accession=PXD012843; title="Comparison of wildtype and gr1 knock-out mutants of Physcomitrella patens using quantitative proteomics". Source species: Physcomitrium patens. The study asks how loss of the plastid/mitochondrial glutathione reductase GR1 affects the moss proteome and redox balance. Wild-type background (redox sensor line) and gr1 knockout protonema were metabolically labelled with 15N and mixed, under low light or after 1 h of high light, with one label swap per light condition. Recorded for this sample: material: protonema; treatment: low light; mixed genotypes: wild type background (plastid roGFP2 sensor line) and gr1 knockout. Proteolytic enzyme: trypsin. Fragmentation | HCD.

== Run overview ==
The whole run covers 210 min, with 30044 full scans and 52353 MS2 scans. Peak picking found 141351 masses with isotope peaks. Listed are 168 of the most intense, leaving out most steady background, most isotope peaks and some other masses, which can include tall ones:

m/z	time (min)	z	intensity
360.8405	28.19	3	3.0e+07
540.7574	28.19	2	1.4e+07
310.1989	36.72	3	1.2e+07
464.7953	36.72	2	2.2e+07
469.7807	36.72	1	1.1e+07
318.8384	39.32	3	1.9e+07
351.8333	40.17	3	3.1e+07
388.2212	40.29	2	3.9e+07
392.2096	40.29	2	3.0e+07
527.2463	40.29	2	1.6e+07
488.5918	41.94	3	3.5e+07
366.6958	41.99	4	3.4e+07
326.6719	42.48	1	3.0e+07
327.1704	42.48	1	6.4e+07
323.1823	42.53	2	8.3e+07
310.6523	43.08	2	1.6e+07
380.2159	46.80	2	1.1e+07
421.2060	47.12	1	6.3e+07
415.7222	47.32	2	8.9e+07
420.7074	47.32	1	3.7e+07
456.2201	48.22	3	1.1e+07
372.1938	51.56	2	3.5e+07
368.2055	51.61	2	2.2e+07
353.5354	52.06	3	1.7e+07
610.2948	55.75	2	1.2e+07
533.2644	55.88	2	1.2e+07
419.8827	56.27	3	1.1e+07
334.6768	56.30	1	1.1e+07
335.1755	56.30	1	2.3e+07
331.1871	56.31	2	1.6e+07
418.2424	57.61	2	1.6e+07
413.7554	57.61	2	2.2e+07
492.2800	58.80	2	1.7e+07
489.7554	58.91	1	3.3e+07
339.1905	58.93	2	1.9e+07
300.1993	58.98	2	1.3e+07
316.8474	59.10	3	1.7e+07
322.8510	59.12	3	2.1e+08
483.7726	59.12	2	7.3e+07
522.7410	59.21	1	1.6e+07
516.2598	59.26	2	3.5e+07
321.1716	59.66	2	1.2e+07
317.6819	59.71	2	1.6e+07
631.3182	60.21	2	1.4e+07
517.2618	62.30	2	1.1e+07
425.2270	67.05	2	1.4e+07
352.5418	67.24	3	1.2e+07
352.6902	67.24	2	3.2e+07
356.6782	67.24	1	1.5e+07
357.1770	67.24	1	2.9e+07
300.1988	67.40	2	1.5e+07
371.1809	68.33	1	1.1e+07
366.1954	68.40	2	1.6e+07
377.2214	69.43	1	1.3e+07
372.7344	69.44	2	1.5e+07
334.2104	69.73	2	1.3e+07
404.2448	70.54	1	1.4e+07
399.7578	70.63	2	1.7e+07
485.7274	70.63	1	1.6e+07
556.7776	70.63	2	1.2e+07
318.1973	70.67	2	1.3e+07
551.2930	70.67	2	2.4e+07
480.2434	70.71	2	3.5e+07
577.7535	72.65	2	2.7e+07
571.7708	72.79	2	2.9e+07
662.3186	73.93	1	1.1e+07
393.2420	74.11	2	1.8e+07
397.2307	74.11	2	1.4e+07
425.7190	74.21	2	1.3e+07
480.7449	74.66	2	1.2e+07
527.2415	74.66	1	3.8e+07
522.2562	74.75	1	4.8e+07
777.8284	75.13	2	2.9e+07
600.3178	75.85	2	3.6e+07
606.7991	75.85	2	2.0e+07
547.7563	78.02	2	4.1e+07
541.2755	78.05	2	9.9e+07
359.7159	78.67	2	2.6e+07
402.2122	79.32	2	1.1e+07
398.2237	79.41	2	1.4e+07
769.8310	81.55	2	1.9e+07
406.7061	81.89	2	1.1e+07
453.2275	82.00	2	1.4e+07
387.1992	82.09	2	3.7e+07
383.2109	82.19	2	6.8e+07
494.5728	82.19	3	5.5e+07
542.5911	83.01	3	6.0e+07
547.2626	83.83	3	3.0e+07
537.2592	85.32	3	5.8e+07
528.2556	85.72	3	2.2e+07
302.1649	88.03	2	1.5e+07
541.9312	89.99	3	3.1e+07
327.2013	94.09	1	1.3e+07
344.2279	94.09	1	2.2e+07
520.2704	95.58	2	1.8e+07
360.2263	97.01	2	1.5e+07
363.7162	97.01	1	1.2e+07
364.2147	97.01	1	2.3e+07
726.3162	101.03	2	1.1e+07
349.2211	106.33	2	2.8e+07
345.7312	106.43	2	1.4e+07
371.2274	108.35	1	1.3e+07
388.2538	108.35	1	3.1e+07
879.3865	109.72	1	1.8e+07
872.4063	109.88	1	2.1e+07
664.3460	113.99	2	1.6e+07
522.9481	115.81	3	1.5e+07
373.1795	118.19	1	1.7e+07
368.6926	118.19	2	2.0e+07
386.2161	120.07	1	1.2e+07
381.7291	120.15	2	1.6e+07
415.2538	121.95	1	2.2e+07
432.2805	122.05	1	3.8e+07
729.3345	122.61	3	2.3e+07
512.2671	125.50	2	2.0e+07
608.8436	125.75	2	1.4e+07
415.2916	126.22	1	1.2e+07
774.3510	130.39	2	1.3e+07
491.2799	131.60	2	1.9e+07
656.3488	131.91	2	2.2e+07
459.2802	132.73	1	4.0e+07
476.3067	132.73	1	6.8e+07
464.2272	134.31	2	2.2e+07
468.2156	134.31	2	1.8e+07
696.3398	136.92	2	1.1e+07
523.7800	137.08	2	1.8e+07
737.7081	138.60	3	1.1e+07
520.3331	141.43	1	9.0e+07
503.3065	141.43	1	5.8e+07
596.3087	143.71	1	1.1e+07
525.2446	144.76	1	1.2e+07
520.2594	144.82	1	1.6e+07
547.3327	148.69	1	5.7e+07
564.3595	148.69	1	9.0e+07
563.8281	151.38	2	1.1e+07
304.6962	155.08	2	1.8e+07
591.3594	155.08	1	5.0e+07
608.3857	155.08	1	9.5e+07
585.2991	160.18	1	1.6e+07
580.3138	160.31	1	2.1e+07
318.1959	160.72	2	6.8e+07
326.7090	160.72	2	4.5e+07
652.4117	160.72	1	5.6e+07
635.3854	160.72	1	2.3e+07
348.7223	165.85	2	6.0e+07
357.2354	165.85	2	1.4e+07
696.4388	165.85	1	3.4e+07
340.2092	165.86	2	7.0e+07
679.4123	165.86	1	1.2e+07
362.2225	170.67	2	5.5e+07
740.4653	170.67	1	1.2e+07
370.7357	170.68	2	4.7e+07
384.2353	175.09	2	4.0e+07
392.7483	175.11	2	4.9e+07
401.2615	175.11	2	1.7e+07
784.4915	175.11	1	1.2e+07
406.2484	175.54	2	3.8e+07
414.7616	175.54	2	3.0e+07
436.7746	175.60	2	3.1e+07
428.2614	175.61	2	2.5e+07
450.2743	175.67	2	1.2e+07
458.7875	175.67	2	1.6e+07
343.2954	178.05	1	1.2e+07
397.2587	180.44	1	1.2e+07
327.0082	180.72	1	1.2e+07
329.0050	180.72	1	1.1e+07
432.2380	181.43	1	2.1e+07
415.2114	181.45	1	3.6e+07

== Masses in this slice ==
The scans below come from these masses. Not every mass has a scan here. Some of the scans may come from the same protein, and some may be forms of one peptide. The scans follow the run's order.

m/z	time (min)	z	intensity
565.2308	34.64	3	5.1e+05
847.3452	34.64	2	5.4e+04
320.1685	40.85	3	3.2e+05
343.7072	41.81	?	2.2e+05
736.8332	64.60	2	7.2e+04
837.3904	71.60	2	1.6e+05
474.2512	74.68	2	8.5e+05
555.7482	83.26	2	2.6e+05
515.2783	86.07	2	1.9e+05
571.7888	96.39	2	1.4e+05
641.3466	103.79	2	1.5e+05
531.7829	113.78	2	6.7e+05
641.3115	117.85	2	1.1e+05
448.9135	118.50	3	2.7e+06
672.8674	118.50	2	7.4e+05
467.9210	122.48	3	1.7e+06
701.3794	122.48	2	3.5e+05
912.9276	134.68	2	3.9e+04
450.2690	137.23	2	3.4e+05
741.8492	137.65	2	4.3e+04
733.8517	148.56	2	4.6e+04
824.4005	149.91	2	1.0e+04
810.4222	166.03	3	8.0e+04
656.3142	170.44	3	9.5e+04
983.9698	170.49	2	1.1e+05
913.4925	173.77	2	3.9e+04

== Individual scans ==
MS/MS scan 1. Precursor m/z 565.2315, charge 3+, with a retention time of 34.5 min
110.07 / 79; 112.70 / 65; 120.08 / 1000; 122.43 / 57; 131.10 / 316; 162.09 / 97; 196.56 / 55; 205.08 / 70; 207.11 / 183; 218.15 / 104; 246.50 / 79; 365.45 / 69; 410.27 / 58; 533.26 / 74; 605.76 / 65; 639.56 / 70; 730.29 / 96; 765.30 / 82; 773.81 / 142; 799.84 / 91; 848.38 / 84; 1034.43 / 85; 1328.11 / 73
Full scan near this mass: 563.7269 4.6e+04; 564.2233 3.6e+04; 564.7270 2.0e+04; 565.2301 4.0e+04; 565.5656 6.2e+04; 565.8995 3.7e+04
Candidate sequences:
1. FSGAC(+57.02)HGEGEEGEEAK - 90%
Annotated peaks:
110.07: H immonium
120.08: F immonium
207.11: a2
218.15: y2
533.26: y5
730.29: y14++
765.30: y15-NH3++
773.81: y15++
848.38: y8
1034.43: y10

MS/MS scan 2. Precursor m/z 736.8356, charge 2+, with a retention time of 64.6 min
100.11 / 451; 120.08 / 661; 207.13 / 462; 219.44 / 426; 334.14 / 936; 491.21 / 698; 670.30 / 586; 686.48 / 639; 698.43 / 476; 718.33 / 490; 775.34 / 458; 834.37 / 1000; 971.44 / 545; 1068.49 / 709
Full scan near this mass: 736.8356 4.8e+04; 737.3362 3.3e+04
Candidate sequences:
1. FEGAPHGGAGGDSWK - 90%
Annotated peaks:
120.08: F immonium
334.14: b3
834.37: y9
971.44: y10
1068.49: y11

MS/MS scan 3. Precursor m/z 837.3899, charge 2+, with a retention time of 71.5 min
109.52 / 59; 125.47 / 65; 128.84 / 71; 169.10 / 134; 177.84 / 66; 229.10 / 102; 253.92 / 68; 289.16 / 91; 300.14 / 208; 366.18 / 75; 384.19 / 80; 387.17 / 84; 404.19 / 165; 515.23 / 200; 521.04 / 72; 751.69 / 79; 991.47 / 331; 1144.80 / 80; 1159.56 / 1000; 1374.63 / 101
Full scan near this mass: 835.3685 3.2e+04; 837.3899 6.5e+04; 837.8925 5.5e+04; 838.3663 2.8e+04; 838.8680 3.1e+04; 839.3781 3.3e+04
Candidate sequences:
1. MPASQPAPSSGYGPGNR - 90%
Annotated peaks:
169.10: internal PA
229.10: b2
289.16: y2
300.14: b3
384.19: internal PASQ
387.17: b4
404.19: y8++
515.23: b5
991.47: y10
1159.56: y12
1374.63: y14

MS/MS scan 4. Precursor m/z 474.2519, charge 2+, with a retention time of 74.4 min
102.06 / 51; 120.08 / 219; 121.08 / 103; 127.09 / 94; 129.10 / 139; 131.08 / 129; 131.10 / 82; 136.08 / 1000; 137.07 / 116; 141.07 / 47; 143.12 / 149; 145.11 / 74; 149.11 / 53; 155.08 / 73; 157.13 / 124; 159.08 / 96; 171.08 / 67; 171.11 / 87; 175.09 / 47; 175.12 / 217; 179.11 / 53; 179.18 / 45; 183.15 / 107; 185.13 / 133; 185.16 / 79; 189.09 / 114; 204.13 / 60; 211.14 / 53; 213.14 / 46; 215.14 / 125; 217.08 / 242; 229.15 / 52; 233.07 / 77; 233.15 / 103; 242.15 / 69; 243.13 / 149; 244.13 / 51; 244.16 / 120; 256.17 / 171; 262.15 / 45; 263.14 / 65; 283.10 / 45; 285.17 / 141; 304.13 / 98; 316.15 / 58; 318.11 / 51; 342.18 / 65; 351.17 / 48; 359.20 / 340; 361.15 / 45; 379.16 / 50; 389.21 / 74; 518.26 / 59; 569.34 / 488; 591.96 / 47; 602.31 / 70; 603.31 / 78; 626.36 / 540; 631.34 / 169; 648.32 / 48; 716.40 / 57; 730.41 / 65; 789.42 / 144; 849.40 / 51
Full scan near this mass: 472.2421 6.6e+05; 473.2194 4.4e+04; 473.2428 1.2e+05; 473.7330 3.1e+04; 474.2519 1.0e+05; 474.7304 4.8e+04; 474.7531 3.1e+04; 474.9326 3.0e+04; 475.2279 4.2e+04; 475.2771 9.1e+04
Candidate sequences:
1. GTYGPIPSR - 99%
Annotated peaks:
127.09: internal GP-CO
131.08: a2
136.08: Y immonium
141.07: b2-H2O
155.08: internal GP
159.08: b2
175.12: y1
183.15: internal PI-CO
211.14: internal PI
262.15: y2
285.17: y5++
304.13: b3-H2O
342.18: y3-NH3
359.20: y3
361.15: b4-H2O
379.16: b4
569.34: y5
626.36: y6
789.42: y7
Likely interfering peptide: TDVIEVDR, charge 2, m/z 473.75; its peaks: b2 217.08, b3 316.15, y3 389.21, y4 518.26, y5 631.34, y6 730.41

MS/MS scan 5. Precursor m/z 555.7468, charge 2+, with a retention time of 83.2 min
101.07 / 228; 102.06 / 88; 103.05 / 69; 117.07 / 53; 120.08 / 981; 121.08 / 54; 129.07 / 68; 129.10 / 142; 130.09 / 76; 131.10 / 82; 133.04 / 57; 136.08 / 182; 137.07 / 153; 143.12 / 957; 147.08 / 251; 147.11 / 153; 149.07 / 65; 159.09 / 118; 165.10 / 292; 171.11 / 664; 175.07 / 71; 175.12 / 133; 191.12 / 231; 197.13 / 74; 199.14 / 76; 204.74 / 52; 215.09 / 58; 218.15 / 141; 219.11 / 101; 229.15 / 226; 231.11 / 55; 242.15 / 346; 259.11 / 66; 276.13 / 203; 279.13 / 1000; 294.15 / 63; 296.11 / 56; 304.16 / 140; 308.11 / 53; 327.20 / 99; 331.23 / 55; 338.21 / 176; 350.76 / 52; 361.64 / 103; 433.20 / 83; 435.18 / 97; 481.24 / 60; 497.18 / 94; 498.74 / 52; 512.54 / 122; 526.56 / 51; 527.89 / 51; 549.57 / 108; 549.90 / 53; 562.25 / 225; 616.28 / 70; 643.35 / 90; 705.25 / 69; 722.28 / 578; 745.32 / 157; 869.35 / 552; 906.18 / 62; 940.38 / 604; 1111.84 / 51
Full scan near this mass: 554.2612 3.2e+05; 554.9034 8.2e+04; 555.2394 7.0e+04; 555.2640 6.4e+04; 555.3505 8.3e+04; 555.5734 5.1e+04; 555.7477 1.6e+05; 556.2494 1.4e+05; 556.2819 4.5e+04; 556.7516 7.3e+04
Candidate sequences:
1. GLAFC(+57.02)EEER - 99%
Annotated peaks:
102.06: E immonium
120.08: F immonium
133.04: C(cam) immonium
143.12: a2
171.11: b2
175.12: y1
191.12: internal AF-CO
219.11: internal AF
242.15: b3
304.16: y2
308.11: internal FC(+57.02)
361.64: y5++
433.20: y3
435.18: y6++
562.25: y4
705.25: y5-NH3
722.28: y5
869.35: y6
940.38: y7

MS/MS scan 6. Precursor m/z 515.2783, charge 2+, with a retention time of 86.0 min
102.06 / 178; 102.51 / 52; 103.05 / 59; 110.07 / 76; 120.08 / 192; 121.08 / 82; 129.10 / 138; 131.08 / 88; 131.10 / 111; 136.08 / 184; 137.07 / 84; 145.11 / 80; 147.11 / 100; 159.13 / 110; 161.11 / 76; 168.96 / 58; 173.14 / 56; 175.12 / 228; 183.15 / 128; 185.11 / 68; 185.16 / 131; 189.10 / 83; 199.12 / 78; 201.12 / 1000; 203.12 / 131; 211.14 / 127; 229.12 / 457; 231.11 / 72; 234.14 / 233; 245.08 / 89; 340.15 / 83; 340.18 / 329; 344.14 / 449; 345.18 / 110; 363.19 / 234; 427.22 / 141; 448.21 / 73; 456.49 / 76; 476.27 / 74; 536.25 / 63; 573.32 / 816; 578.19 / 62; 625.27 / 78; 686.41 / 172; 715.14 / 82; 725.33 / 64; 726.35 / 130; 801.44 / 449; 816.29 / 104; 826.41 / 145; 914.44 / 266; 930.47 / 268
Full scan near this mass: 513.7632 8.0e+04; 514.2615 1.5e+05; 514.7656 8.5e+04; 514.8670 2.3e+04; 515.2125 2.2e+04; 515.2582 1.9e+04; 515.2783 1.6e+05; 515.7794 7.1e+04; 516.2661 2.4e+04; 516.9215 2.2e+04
Candidate sequences:
1. VEDLPIESK - 99%
Annotated peaks:
102.06: E immonium
129.10: y1-H2O
147.11: y1
183.15: internal LP-CO
201.12: a2
211.14: internal LP
229.12: b2
234.14: y2
245.08: internal ED
340.18: internal PIE
344.14: b3
345.18: y3-H2O
363.19: y3
427.22: internal PIES
476.27: y4
573.32: y5
686.41: y6
801.44: y7
930.47: y8

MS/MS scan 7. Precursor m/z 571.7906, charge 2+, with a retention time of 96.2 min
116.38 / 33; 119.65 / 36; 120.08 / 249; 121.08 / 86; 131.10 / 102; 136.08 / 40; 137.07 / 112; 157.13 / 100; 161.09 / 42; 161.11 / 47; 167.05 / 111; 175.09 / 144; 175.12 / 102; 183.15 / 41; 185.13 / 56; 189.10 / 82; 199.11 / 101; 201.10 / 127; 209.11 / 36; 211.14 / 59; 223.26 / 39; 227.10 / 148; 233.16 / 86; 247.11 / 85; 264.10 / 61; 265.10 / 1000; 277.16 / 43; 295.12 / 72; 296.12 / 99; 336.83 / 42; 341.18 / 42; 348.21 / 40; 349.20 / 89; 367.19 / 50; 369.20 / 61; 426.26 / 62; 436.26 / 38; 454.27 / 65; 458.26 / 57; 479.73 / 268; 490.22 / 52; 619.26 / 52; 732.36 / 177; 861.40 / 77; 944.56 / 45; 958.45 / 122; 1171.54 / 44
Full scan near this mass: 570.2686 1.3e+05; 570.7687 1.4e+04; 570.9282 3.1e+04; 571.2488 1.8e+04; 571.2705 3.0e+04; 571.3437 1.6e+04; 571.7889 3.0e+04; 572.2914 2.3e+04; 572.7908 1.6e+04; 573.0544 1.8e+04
Candidate sequences:
1. ALPELEAEDR - 99%
Annotated peaks:
157.13: a2
175.12: y1
185.13: b2
479.73: y8++
490.22: y4
732.36: y6
861.40: y7
958.45: y8

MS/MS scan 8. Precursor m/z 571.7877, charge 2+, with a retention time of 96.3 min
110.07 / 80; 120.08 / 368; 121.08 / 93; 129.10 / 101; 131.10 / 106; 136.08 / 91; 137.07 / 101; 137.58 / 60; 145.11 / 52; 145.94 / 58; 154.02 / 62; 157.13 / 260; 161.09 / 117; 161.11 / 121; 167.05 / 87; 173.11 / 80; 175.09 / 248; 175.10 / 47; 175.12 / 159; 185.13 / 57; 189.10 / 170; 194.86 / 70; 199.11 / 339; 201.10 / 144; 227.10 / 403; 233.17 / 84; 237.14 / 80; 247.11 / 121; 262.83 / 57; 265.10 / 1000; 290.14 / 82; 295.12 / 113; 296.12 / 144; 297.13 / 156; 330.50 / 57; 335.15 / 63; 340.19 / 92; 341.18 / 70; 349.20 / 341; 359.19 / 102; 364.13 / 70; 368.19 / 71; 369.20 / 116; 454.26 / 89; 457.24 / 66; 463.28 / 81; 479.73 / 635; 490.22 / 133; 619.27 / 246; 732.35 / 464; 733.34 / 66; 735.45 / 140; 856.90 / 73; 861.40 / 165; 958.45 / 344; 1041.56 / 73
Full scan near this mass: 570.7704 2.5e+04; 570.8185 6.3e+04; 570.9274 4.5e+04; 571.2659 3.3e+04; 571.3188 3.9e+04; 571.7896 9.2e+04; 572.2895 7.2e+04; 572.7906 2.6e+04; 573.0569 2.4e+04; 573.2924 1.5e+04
Same precursor as scan 7 and at about the same time. Recurring here: scan 7's b2, y1, y4, y6, y7, y8 and y8++.
Candidate sequences:
1. ALPELEAEDR - 99%
Annotated peaks:
157.13: a2
175.12: y1
185.13: b2
290.14: y2
340.19: internal LPE
479.73: y8++
490.22: y4
619.27: y5
732.35: y6
861.40: y7
958.45: y8

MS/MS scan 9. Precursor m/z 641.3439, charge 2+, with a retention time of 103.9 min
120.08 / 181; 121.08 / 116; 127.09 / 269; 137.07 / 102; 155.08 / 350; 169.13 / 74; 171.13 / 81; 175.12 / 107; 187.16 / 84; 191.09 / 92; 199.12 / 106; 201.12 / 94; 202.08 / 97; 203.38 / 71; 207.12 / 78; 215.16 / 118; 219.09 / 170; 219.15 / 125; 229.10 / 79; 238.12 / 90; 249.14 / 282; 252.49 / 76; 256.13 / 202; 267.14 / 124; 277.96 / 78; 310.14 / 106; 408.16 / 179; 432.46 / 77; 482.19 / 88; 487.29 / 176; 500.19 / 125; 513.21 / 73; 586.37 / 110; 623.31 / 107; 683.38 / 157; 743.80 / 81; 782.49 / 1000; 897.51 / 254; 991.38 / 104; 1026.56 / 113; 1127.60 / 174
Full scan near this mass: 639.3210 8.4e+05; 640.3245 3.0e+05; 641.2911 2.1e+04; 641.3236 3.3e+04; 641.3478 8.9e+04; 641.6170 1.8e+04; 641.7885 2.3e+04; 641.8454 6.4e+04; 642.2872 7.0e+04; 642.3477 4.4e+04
Candidate sequences:
1. GPTEDPVVAQLR - 99%
Annotated peaks:
127.09: a2
137.07: b2-H2O
155.08: b2
175.12: y1
238.12: b3-H2O
256.13: b3
482.19: b5-H2O
487.29: y4
500.19: b5
586.37: y5
782.49: y7
897.51: y8
1026.56: y9
1127.60: y10

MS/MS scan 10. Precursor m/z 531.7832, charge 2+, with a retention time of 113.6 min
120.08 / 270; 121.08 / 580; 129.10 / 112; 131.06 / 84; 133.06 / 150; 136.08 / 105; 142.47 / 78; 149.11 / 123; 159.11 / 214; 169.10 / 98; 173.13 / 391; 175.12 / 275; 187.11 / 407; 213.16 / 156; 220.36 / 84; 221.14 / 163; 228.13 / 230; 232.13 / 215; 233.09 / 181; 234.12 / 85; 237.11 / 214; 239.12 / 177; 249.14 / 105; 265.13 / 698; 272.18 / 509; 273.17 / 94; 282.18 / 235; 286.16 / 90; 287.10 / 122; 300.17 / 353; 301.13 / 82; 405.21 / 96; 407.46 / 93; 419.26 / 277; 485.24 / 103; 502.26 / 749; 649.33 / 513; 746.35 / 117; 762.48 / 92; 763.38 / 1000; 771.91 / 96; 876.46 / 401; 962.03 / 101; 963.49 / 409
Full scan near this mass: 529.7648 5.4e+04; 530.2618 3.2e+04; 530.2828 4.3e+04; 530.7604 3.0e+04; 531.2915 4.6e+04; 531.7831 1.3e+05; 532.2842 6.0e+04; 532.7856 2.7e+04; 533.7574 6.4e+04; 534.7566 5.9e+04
Candidate sequences:
1. VSLNFPTER - 99%
Annotated peaks:
120.08: F immonium
159.11: a2
169.10: b2-H2O
175.12: y1
187.11: b2
228.13: internal LN
282.18: b3-H2O
286.16: y2-H2O
405.21: y3
485.24: y4-NH3
502.26: y4
649.33: y5
746.35: y6-NH3
763.38: y6
876.46: y7
963.49: y8

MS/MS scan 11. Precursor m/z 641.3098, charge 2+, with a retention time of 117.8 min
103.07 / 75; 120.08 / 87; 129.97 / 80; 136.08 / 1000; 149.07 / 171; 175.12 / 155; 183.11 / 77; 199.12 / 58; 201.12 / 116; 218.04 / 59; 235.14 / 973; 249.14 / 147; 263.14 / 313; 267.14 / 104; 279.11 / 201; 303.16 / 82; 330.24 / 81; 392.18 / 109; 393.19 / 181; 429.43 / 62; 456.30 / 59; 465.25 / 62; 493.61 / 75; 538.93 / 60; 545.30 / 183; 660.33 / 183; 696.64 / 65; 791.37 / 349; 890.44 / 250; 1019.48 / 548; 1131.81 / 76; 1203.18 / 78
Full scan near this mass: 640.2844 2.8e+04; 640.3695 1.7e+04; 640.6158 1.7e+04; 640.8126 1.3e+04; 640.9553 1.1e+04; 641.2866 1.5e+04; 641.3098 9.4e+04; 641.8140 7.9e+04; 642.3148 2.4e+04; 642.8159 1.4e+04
Candidate sequences:
1. YVEVMDLQER - 99%
Annotated peaks:
136.08: Y immonium
175.12: y1
235.14: a2
263.14: b2
392.18: b3
545.30: y4
660.33: y5
791.37: y6
890.44: y7
1019.48: y8

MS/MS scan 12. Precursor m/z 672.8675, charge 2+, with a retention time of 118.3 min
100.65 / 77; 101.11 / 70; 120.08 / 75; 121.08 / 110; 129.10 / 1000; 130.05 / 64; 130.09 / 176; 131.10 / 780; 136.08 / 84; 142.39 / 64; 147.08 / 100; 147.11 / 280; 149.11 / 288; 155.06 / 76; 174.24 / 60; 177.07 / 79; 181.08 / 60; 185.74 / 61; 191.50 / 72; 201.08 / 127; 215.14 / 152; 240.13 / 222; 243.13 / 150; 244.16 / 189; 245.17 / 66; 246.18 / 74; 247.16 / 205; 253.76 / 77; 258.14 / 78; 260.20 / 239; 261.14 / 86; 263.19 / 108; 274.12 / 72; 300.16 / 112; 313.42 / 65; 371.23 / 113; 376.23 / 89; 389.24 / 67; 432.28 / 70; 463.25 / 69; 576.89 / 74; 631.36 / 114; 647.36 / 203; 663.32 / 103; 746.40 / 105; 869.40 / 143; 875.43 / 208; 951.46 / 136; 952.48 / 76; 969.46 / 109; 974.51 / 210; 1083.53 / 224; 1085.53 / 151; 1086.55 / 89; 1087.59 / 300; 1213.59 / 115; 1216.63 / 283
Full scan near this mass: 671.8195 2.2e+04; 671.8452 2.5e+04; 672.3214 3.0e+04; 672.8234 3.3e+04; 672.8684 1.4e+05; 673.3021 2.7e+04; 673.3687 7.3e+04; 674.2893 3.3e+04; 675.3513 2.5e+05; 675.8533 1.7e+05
Candidate sequences:
1. KELVEDIEELK - 99%
Annotated peaks:
101.11: a1
129.10: y1-H2O
130.09: y1-NH3
147.11: y1
240.13: b2-H2O
258.14: b2
260.20: y2
371.23: b3
389.24: y3
631.36: y5
746.40: y6
875.43: y7
974.51: y8
1085.53: b9
1087.59: y9
1216.63: y10

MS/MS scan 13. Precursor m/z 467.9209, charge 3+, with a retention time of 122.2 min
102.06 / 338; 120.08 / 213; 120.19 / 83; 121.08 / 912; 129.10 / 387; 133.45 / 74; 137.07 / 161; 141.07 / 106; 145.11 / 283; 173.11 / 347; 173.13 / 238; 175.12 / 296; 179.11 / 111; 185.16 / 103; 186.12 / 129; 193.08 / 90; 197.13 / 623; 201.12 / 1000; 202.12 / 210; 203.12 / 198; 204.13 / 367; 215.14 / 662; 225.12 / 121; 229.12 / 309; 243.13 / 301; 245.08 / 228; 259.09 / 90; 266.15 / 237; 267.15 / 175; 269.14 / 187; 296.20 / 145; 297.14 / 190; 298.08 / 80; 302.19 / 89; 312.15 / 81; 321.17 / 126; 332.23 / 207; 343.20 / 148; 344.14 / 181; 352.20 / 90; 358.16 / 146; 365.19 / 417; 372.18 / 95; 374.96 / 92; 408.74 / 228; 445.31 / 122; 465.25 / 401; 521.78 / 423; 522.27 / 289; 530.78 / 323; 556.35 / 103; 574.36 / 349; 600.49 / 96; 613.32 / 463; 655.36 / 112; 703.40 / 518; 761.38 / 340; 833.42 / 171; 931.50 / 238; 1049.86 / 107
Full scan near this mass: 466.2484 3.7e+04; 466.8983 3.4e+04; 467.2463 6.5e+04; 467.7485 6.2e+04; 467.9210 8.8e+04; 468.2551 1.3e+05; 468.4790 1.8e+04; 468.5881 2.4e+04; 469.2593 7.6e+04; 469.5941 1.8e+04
Candidate sequences:
1. ELVEDIEELKGK - 99%
Annotated peaks:
102.06: a1
129.10: y1-H2O
186.12: y2-H2O
204.13: y2
215.14: a2
225.12: b2-H2O
243.13: b2
332.23: y3
343.20: y6-H2O++
344.14: internal VED
352.20: y6++
358.16: internal EDI
408.74: y7++
445.31: y4
521.78: y9-H2O++
530.78: y9++
556.35: y5-H2O
574.36: y5
703.40: y6
931.50: y8

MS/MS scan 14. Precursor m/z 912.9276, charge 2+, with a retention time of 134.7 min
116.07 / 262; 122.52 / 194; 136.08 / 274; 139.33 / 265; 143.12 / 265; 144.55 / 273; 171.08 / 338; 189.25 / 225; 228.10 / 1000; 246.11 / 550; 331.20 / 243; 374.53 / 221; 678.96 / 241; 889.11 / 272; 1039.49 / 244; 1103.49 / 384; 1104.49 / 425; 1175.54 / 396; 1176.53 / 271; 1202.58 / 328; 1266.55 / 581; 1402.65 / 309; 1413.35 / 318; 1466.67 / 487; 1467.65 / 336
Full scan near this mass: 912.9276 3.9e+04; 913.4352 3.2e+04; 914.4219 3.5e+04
Candidate sequences: none found

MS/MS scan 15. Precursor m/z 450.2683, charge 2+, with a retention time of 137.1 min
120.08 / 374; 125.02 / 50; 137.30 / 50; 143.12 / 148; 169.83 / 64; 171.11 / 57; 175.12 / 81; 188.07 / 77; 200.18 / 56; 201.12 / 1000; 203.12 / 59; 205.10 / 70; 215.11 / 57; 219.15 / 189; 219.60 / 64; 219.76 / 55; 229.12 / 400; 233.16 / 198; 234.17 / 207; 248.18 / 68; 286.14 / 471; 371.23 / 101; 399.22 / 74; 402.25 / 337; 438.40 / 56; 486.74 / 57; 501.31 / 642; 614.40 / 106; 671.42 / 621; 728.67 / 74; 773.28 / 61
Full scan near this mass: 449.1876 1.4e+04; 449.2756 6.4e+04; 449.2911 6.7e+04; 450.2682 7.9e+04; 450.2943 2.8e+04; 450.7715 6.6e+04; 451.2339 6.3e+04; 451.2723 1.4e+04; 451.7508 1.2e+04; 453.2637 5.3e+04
Candidate sequences:
1. DLGIVGLGR - 98%
Annotated peaks:
143.12: internal LG-CO
171.11: internal LG
175.12: y1
201.12: a2
215.11: y2-NH3
229.12: b2
286.14: b3
371.23: a4
399.22: b4
402.25: y4
501.31: y5
614.40: y6
671.42: y7

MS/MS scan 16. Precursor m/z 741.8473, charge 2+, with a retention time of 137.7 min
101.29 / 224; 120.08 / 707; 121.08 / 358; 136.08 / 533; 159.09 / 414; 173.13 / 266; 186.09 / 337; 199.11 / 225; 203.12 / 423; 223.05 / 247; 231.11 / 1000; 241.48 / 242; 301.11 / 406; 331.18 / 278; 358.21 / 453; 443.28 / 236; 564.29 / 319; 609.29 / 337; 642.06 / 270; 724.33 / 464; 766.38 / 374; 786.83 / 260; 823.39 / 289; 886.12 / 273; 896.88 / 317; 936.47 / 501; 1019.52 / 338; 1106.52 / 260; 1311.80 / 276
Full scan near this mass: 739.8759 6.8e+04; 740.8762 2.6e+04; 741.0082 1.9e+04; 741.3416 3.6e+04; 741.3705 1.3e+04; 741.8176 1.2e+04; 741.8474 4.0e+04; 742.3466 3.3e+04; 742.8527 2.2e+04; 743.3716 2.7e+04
Candidate sequences:
1. GQDVM(+15.99)IVDEFTGR - 99%
Annotated peaks:
120.08: F immonium
186.09: b2
301.11: b3
609.29: y5
724.33: y6
823.39: y7
936.47: y8
1019.52: y9-CH4SO

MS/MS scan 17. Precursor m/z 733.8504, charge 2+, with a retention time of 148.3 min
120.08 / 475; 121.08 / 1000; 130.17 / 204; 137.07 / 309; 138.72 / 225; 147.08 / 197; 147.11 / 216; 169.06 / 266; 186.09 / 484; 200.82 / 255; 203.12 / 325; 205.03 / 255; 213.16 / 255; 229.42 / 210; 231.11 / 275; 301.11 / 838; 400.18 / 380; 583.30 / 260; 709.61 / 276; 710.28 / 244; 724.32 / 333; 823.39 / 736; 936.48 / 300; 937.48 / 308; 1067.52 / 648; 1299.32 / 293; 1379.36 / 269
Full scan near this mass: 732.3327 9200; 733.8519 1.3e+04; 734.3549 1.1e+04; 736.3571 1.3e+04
Compared with scan 16, this peptide measures about 15.99 Da lighter. The peaks in common include that scan's b2, b3, y6, y7 and y8.
Candidate sequences:
1. GQDVMIVDEFTGR - 99%
Annotated peaks:
120.08: F immonium
169.06: b2-NH3
186.09: b2
213.16: internal IV
301.11: b3
400.18: b4
724.32: y6
823.39: y7
936.48: y8
937.48: y8 isotope
1067.52: y9

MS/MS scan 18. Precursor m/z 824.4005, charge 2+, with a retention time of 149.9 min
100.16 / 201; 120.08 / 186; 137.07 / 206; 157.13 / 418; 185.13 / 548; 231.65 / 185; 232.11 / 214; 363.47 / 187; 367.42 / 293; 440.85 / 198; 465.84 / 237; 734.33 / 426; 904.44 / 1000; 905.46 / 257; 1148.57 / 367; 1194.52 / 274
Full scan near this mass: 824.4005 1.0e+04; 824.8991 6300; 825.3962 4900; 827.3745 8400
Candidate sequences:
1. ALEGEMLGLSDDELR - 90%
Annotated peaks:
157.13: a2
185.13: b2
734.33: y6
904.44: y8
1148.57: y10

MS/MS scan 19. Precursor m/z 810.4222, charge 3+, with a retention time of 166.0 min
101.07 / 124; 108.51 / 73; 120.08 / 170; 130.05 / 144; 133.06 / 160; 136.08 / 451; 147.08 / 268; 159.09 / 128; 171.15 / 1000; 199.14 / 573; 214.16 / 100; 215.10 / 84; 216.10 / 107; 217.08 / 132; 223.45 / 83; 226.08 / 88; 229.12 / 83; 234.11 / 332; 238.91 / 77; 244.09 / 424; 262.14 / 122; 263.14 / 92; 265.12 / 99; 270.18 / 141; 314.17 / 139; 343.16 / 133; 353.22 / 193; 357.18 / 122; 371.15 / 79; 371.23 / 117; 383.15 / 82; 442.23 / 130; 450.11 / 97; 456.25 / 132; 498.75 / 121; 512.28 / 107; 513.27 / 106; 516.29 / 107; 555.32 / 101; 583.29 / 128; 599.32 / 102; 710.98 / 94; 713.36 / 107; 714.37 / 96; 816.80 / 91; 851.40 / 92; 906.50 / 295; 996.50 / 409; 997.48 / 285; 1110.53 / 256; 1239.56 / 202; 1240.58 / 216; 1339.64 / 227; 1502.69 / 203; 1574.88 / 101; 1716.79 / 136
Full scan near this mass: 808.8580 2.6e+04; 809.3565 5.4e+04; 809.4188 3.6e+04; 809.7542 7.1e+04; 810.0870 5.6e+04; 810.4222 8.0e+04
Candidate sequences:
1. VVDQLGVLTYVENPWNSHLDK selected as M+3 - 90%
2. VVDQLGVLTYVEN(+0.98)PWNSHLDK selected as M+2 - 5%
The 1 Da shift has two readings: isotope or deamidation.
Annotated peaks for the leading candidate:
101.07: Q immonium
136.08: Y immonium
159.09: W immonium
171.15: a2
199.14: b2
215.10: internal VD
216.10: internal DQ-CO
229.12: internal VE
244.09: internal DQ
262.14: y2
263.14: internal YV
270.18: internal LGV
314.17: b3
343.16: internal VDQ
357.18: internal DQL
371.23: internal GVLT
442.23: b4
456.25: internal VDQL
498.75: y8++
512.28: y4
555.32: b5
599.32: y5
713.36: y6
996.50: y8
1110.53: y9
1239.56: y10

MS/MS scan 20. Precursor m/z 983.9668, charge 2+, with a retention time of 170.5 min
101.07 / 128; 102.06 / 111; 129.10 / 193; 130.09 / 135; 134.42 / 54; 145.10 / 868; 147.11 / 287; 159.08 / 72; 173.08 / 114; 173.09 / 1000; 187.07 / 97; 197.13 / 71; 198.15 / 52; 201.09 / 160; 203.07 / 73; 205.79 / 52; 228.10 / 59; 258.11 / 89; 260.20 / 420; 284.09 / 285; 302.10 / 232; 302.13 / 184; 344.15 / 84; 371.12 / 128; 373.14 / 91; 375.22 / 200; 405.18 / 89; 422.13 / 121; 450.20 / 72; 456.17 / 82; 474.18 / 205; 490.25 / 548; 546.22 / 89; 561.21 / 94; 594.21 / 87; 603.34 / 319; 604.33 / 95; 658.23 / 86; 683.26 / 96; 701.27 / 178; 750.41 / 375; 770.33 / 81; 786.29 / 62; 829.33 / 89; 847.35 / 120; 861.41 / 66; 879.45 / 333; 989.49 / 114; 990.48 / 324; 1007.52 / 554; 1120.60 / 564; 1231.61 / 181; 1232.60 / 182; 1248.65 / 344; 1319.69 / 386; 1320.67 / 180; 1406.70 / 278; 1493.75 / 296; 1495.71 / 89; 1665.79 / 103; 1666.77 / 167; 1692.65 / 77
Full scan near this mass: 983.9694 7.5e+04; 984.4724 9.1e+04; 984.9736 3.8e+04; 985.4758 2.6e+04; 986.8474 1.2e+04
Candidate sequences:
1. TAEGDSSAQIQEFIDDLK - 99%
Annotated peaks:
101.07: Q immonium
102.06: E immonium
129.10: y1-H2O
130.09: y1-NH3
145.10: a2
147.11: y1
159.08: internal SA
173.09: b2
187.07: internal EG
201.09: internal AE
203.07: internal DS
258.11: internal QE
260.20: y2
284.09: internal EGD-H2O
302.10: internal EGD
302.13: b3
373.14: internal AEGD
375.22: y3
405.18: internal QEF
456.17: b5-H2O
474.18: b5
490.25: y4
561.21: b6
603.34: y5
701.27: b8-H2O
750.41: y6
829.33: b9-H2O
847.35: b9
879.45: y7
989.49: y8-H2O
990.48: y8-NH3
1007.52: y8
1120.60: y9
1231.61: y10-NH3
1232.60: y10-NH3 isotope
1248.65: y10
1319.69: y11
1406.70: y12
1493.75: y13
1665.79: y15

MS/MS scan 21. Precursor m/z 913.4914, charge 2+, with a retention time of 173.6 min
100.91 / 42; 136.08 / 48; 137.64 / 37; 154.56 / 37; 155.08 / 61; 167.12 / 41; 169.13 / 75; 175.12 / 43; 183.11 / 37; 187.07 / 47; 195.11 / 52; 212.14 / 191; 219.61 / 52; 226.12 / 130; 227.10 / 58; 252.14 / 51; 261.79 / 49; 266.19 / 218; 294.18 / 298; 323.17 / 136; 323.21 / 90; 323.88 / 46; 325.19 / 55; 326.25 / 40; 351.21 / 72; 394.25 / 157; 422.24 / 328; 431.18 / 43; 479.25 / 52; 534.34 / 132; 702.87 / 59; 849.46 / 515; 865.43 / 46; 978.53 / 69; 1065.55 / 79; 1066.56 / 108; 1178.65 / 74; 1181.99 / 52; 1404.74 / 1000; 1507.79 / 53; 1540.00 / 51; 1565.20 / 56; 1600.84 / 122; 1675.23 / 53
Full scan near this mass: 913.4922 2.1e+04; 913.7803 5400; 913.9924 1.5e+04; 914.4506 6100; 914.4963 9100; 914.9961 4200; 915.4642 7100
Candidate sequences:
1. AGPPVPELSLSEDFVLR - 99%
Annotated peaks:
155.08: internal GP
167.12: internal PP-CO
175.12: y1
195.11: internal PP
226.12: b3
227.10: internal PE
252.14: internal GPP
294.18: internal PPV
323.17: b4
394.25: a5
422.24: b5
534.34: y4
702.87: y12++
849.46: y15++
865.43: y7
978.53: y8
1065.55: y9
1178.65: y10
1404.74: y12
1600.84: y14

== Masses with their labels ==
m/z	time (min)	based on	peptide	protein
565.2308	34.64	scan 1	FSGAC(+57.02)HGEGEEGEEAK	Jacalin-type lectin domain-containing protein (A9TBR3)
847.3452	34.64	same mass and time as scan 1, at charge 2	FSGAC(+57.02)HGEGEEGEEAK	Jacalin-type lectin domain-containing protein (A9TBR3)
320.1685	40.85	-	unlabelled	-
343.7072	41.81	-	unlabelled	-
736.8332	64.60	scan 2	FEGAPHGGAGGDSWK	Jacalin-type lectin domain-containing protein (A9TBR3)
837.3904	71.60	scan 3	MPASQPAPSSGYGPGNR	Reticulon-like protein (A0A2K1JPG2)
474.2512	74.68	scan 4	GTYGPIPSR	Jacalin-type lectin domain-containing protein (A9TBR3)
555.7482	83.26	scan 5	GLAFC(+57.02)EEER	Malic enzyme (A0A2K1KC11)
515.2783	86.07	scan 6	VEDLPIESK	Protein translocase subunit SecA (A0A2K1IU82)
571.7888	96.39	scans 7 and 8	ALPELEAEDR	Protein translocase subunit SecA (A0A2K1IU82)
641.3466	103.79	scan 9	GPTEDPVVAQLR	Protein translocase subunit SecA (A0A2K1IU82)
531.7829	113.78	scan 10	VSLNFPTER	Jacalin-type lectin domain-containing protein (A9TBR3)
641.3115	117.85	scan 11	YVEVMDLQER	Malic enzyme (A0A2K1KC11)
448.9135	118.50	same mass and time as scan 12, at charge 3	KELVEDIEELK	Cyanobacterial aminoacyl-tRNA synthetase CAAD domain-containing protein (A0A2K1IK59)
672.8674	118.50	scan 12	KELVEDIEELK	Cyanobacterial aminoacyl-tRNA synthetase CAAD domain-containing protein (A0A2K1IK59)
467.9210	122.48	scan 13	ELVEDIEELKGK	Cyanobacterial aminoacyl-tRNA synthetase CAAD domain-containing protein (A0A2K1IK59)
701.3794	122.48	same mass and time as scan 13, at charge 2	ELVEDIEELKGK	Cyanobacterial aminoacyl-tRNA synthetase CAAD domain-containing protein (A0A2K1IK59)
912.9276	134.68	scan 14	unlabelled	-
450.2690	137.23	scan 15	DLGIVGLGR	Uncharacterized protein (A0A2K1JKT4)
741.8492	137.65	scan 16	GQDVM(+15.99)IVDEFTGR	Protein translocase subunit SecA (A0A2K1IU82)
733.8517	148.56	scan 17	GQDVMIVDEFTGR	Protein translocase subunit SecA (A0A2K1IU82)
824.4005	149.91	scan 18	ALEGEMLGLSDDELR	Protein translocase subunit SecA (A0A2K1IU82)
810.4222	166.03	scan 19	VVDQLGVLTYVENPWNSHLDK selected as M+3	Jacalin-type lectin domain-containing protein (A9TBR3)
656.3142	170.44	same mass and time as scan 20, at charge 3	TAEGDSSAQIQEFIDDLK	Cyanobacterial aminoacyl-tRNA synthetase CAAD domain-containing protein (A0A2K1IK59)
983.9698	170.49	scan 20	TAEGDSSAQIQEFIDDLK	Cyanobacterial aminoacyl-tRNA synthetase CAAD domain-containing protein (A0A2K1IK59)
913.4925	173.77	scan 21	AGPPVPELSLSEDFVLR	Reticulon-like protein (A0A2K1JPG2)

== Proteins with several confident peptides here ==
- Scans 1, 2, 4, 10 and 19: 5 peptides of Jacalin-type lectin domain-containing protein (LOC112287139, A9TBR3). These scans cover residues 203-227, 281-301, 357-371 and 401-409 of its 469 residues.
- Scans 3 and 21: 2 peptides of Reticulon-like protein (LOC112289448, A0A2K1JPG2). These scans cover residues 25-41 and 119-135 of its 244 residues.
- Scans 5 and 11: 2 peptides of Malic enzyme (PHYPA_010488, A0A2K1KC11). These scans cover residues 66-74 and 111-120 of its 593 residues.
- Scans 6, 7, 8, 9, 16, 17 and 18: 5 peptides of Protein translocase subunit SecA (LOC112273257, A0A2K1IU82). These scans cover residues 180-194, 461-473, 724-733, 741-752 and 837-845 of its 1086 residues.
- Scans 12, 13 and 20: 3 peptides of Cyanobacterial aminoacyl-tRNA synthetase CAAD domain-containing protein (LOC112276194, A0A2K1IK59). These scans cover residues 68-85 and 151-163 of its 175 residues.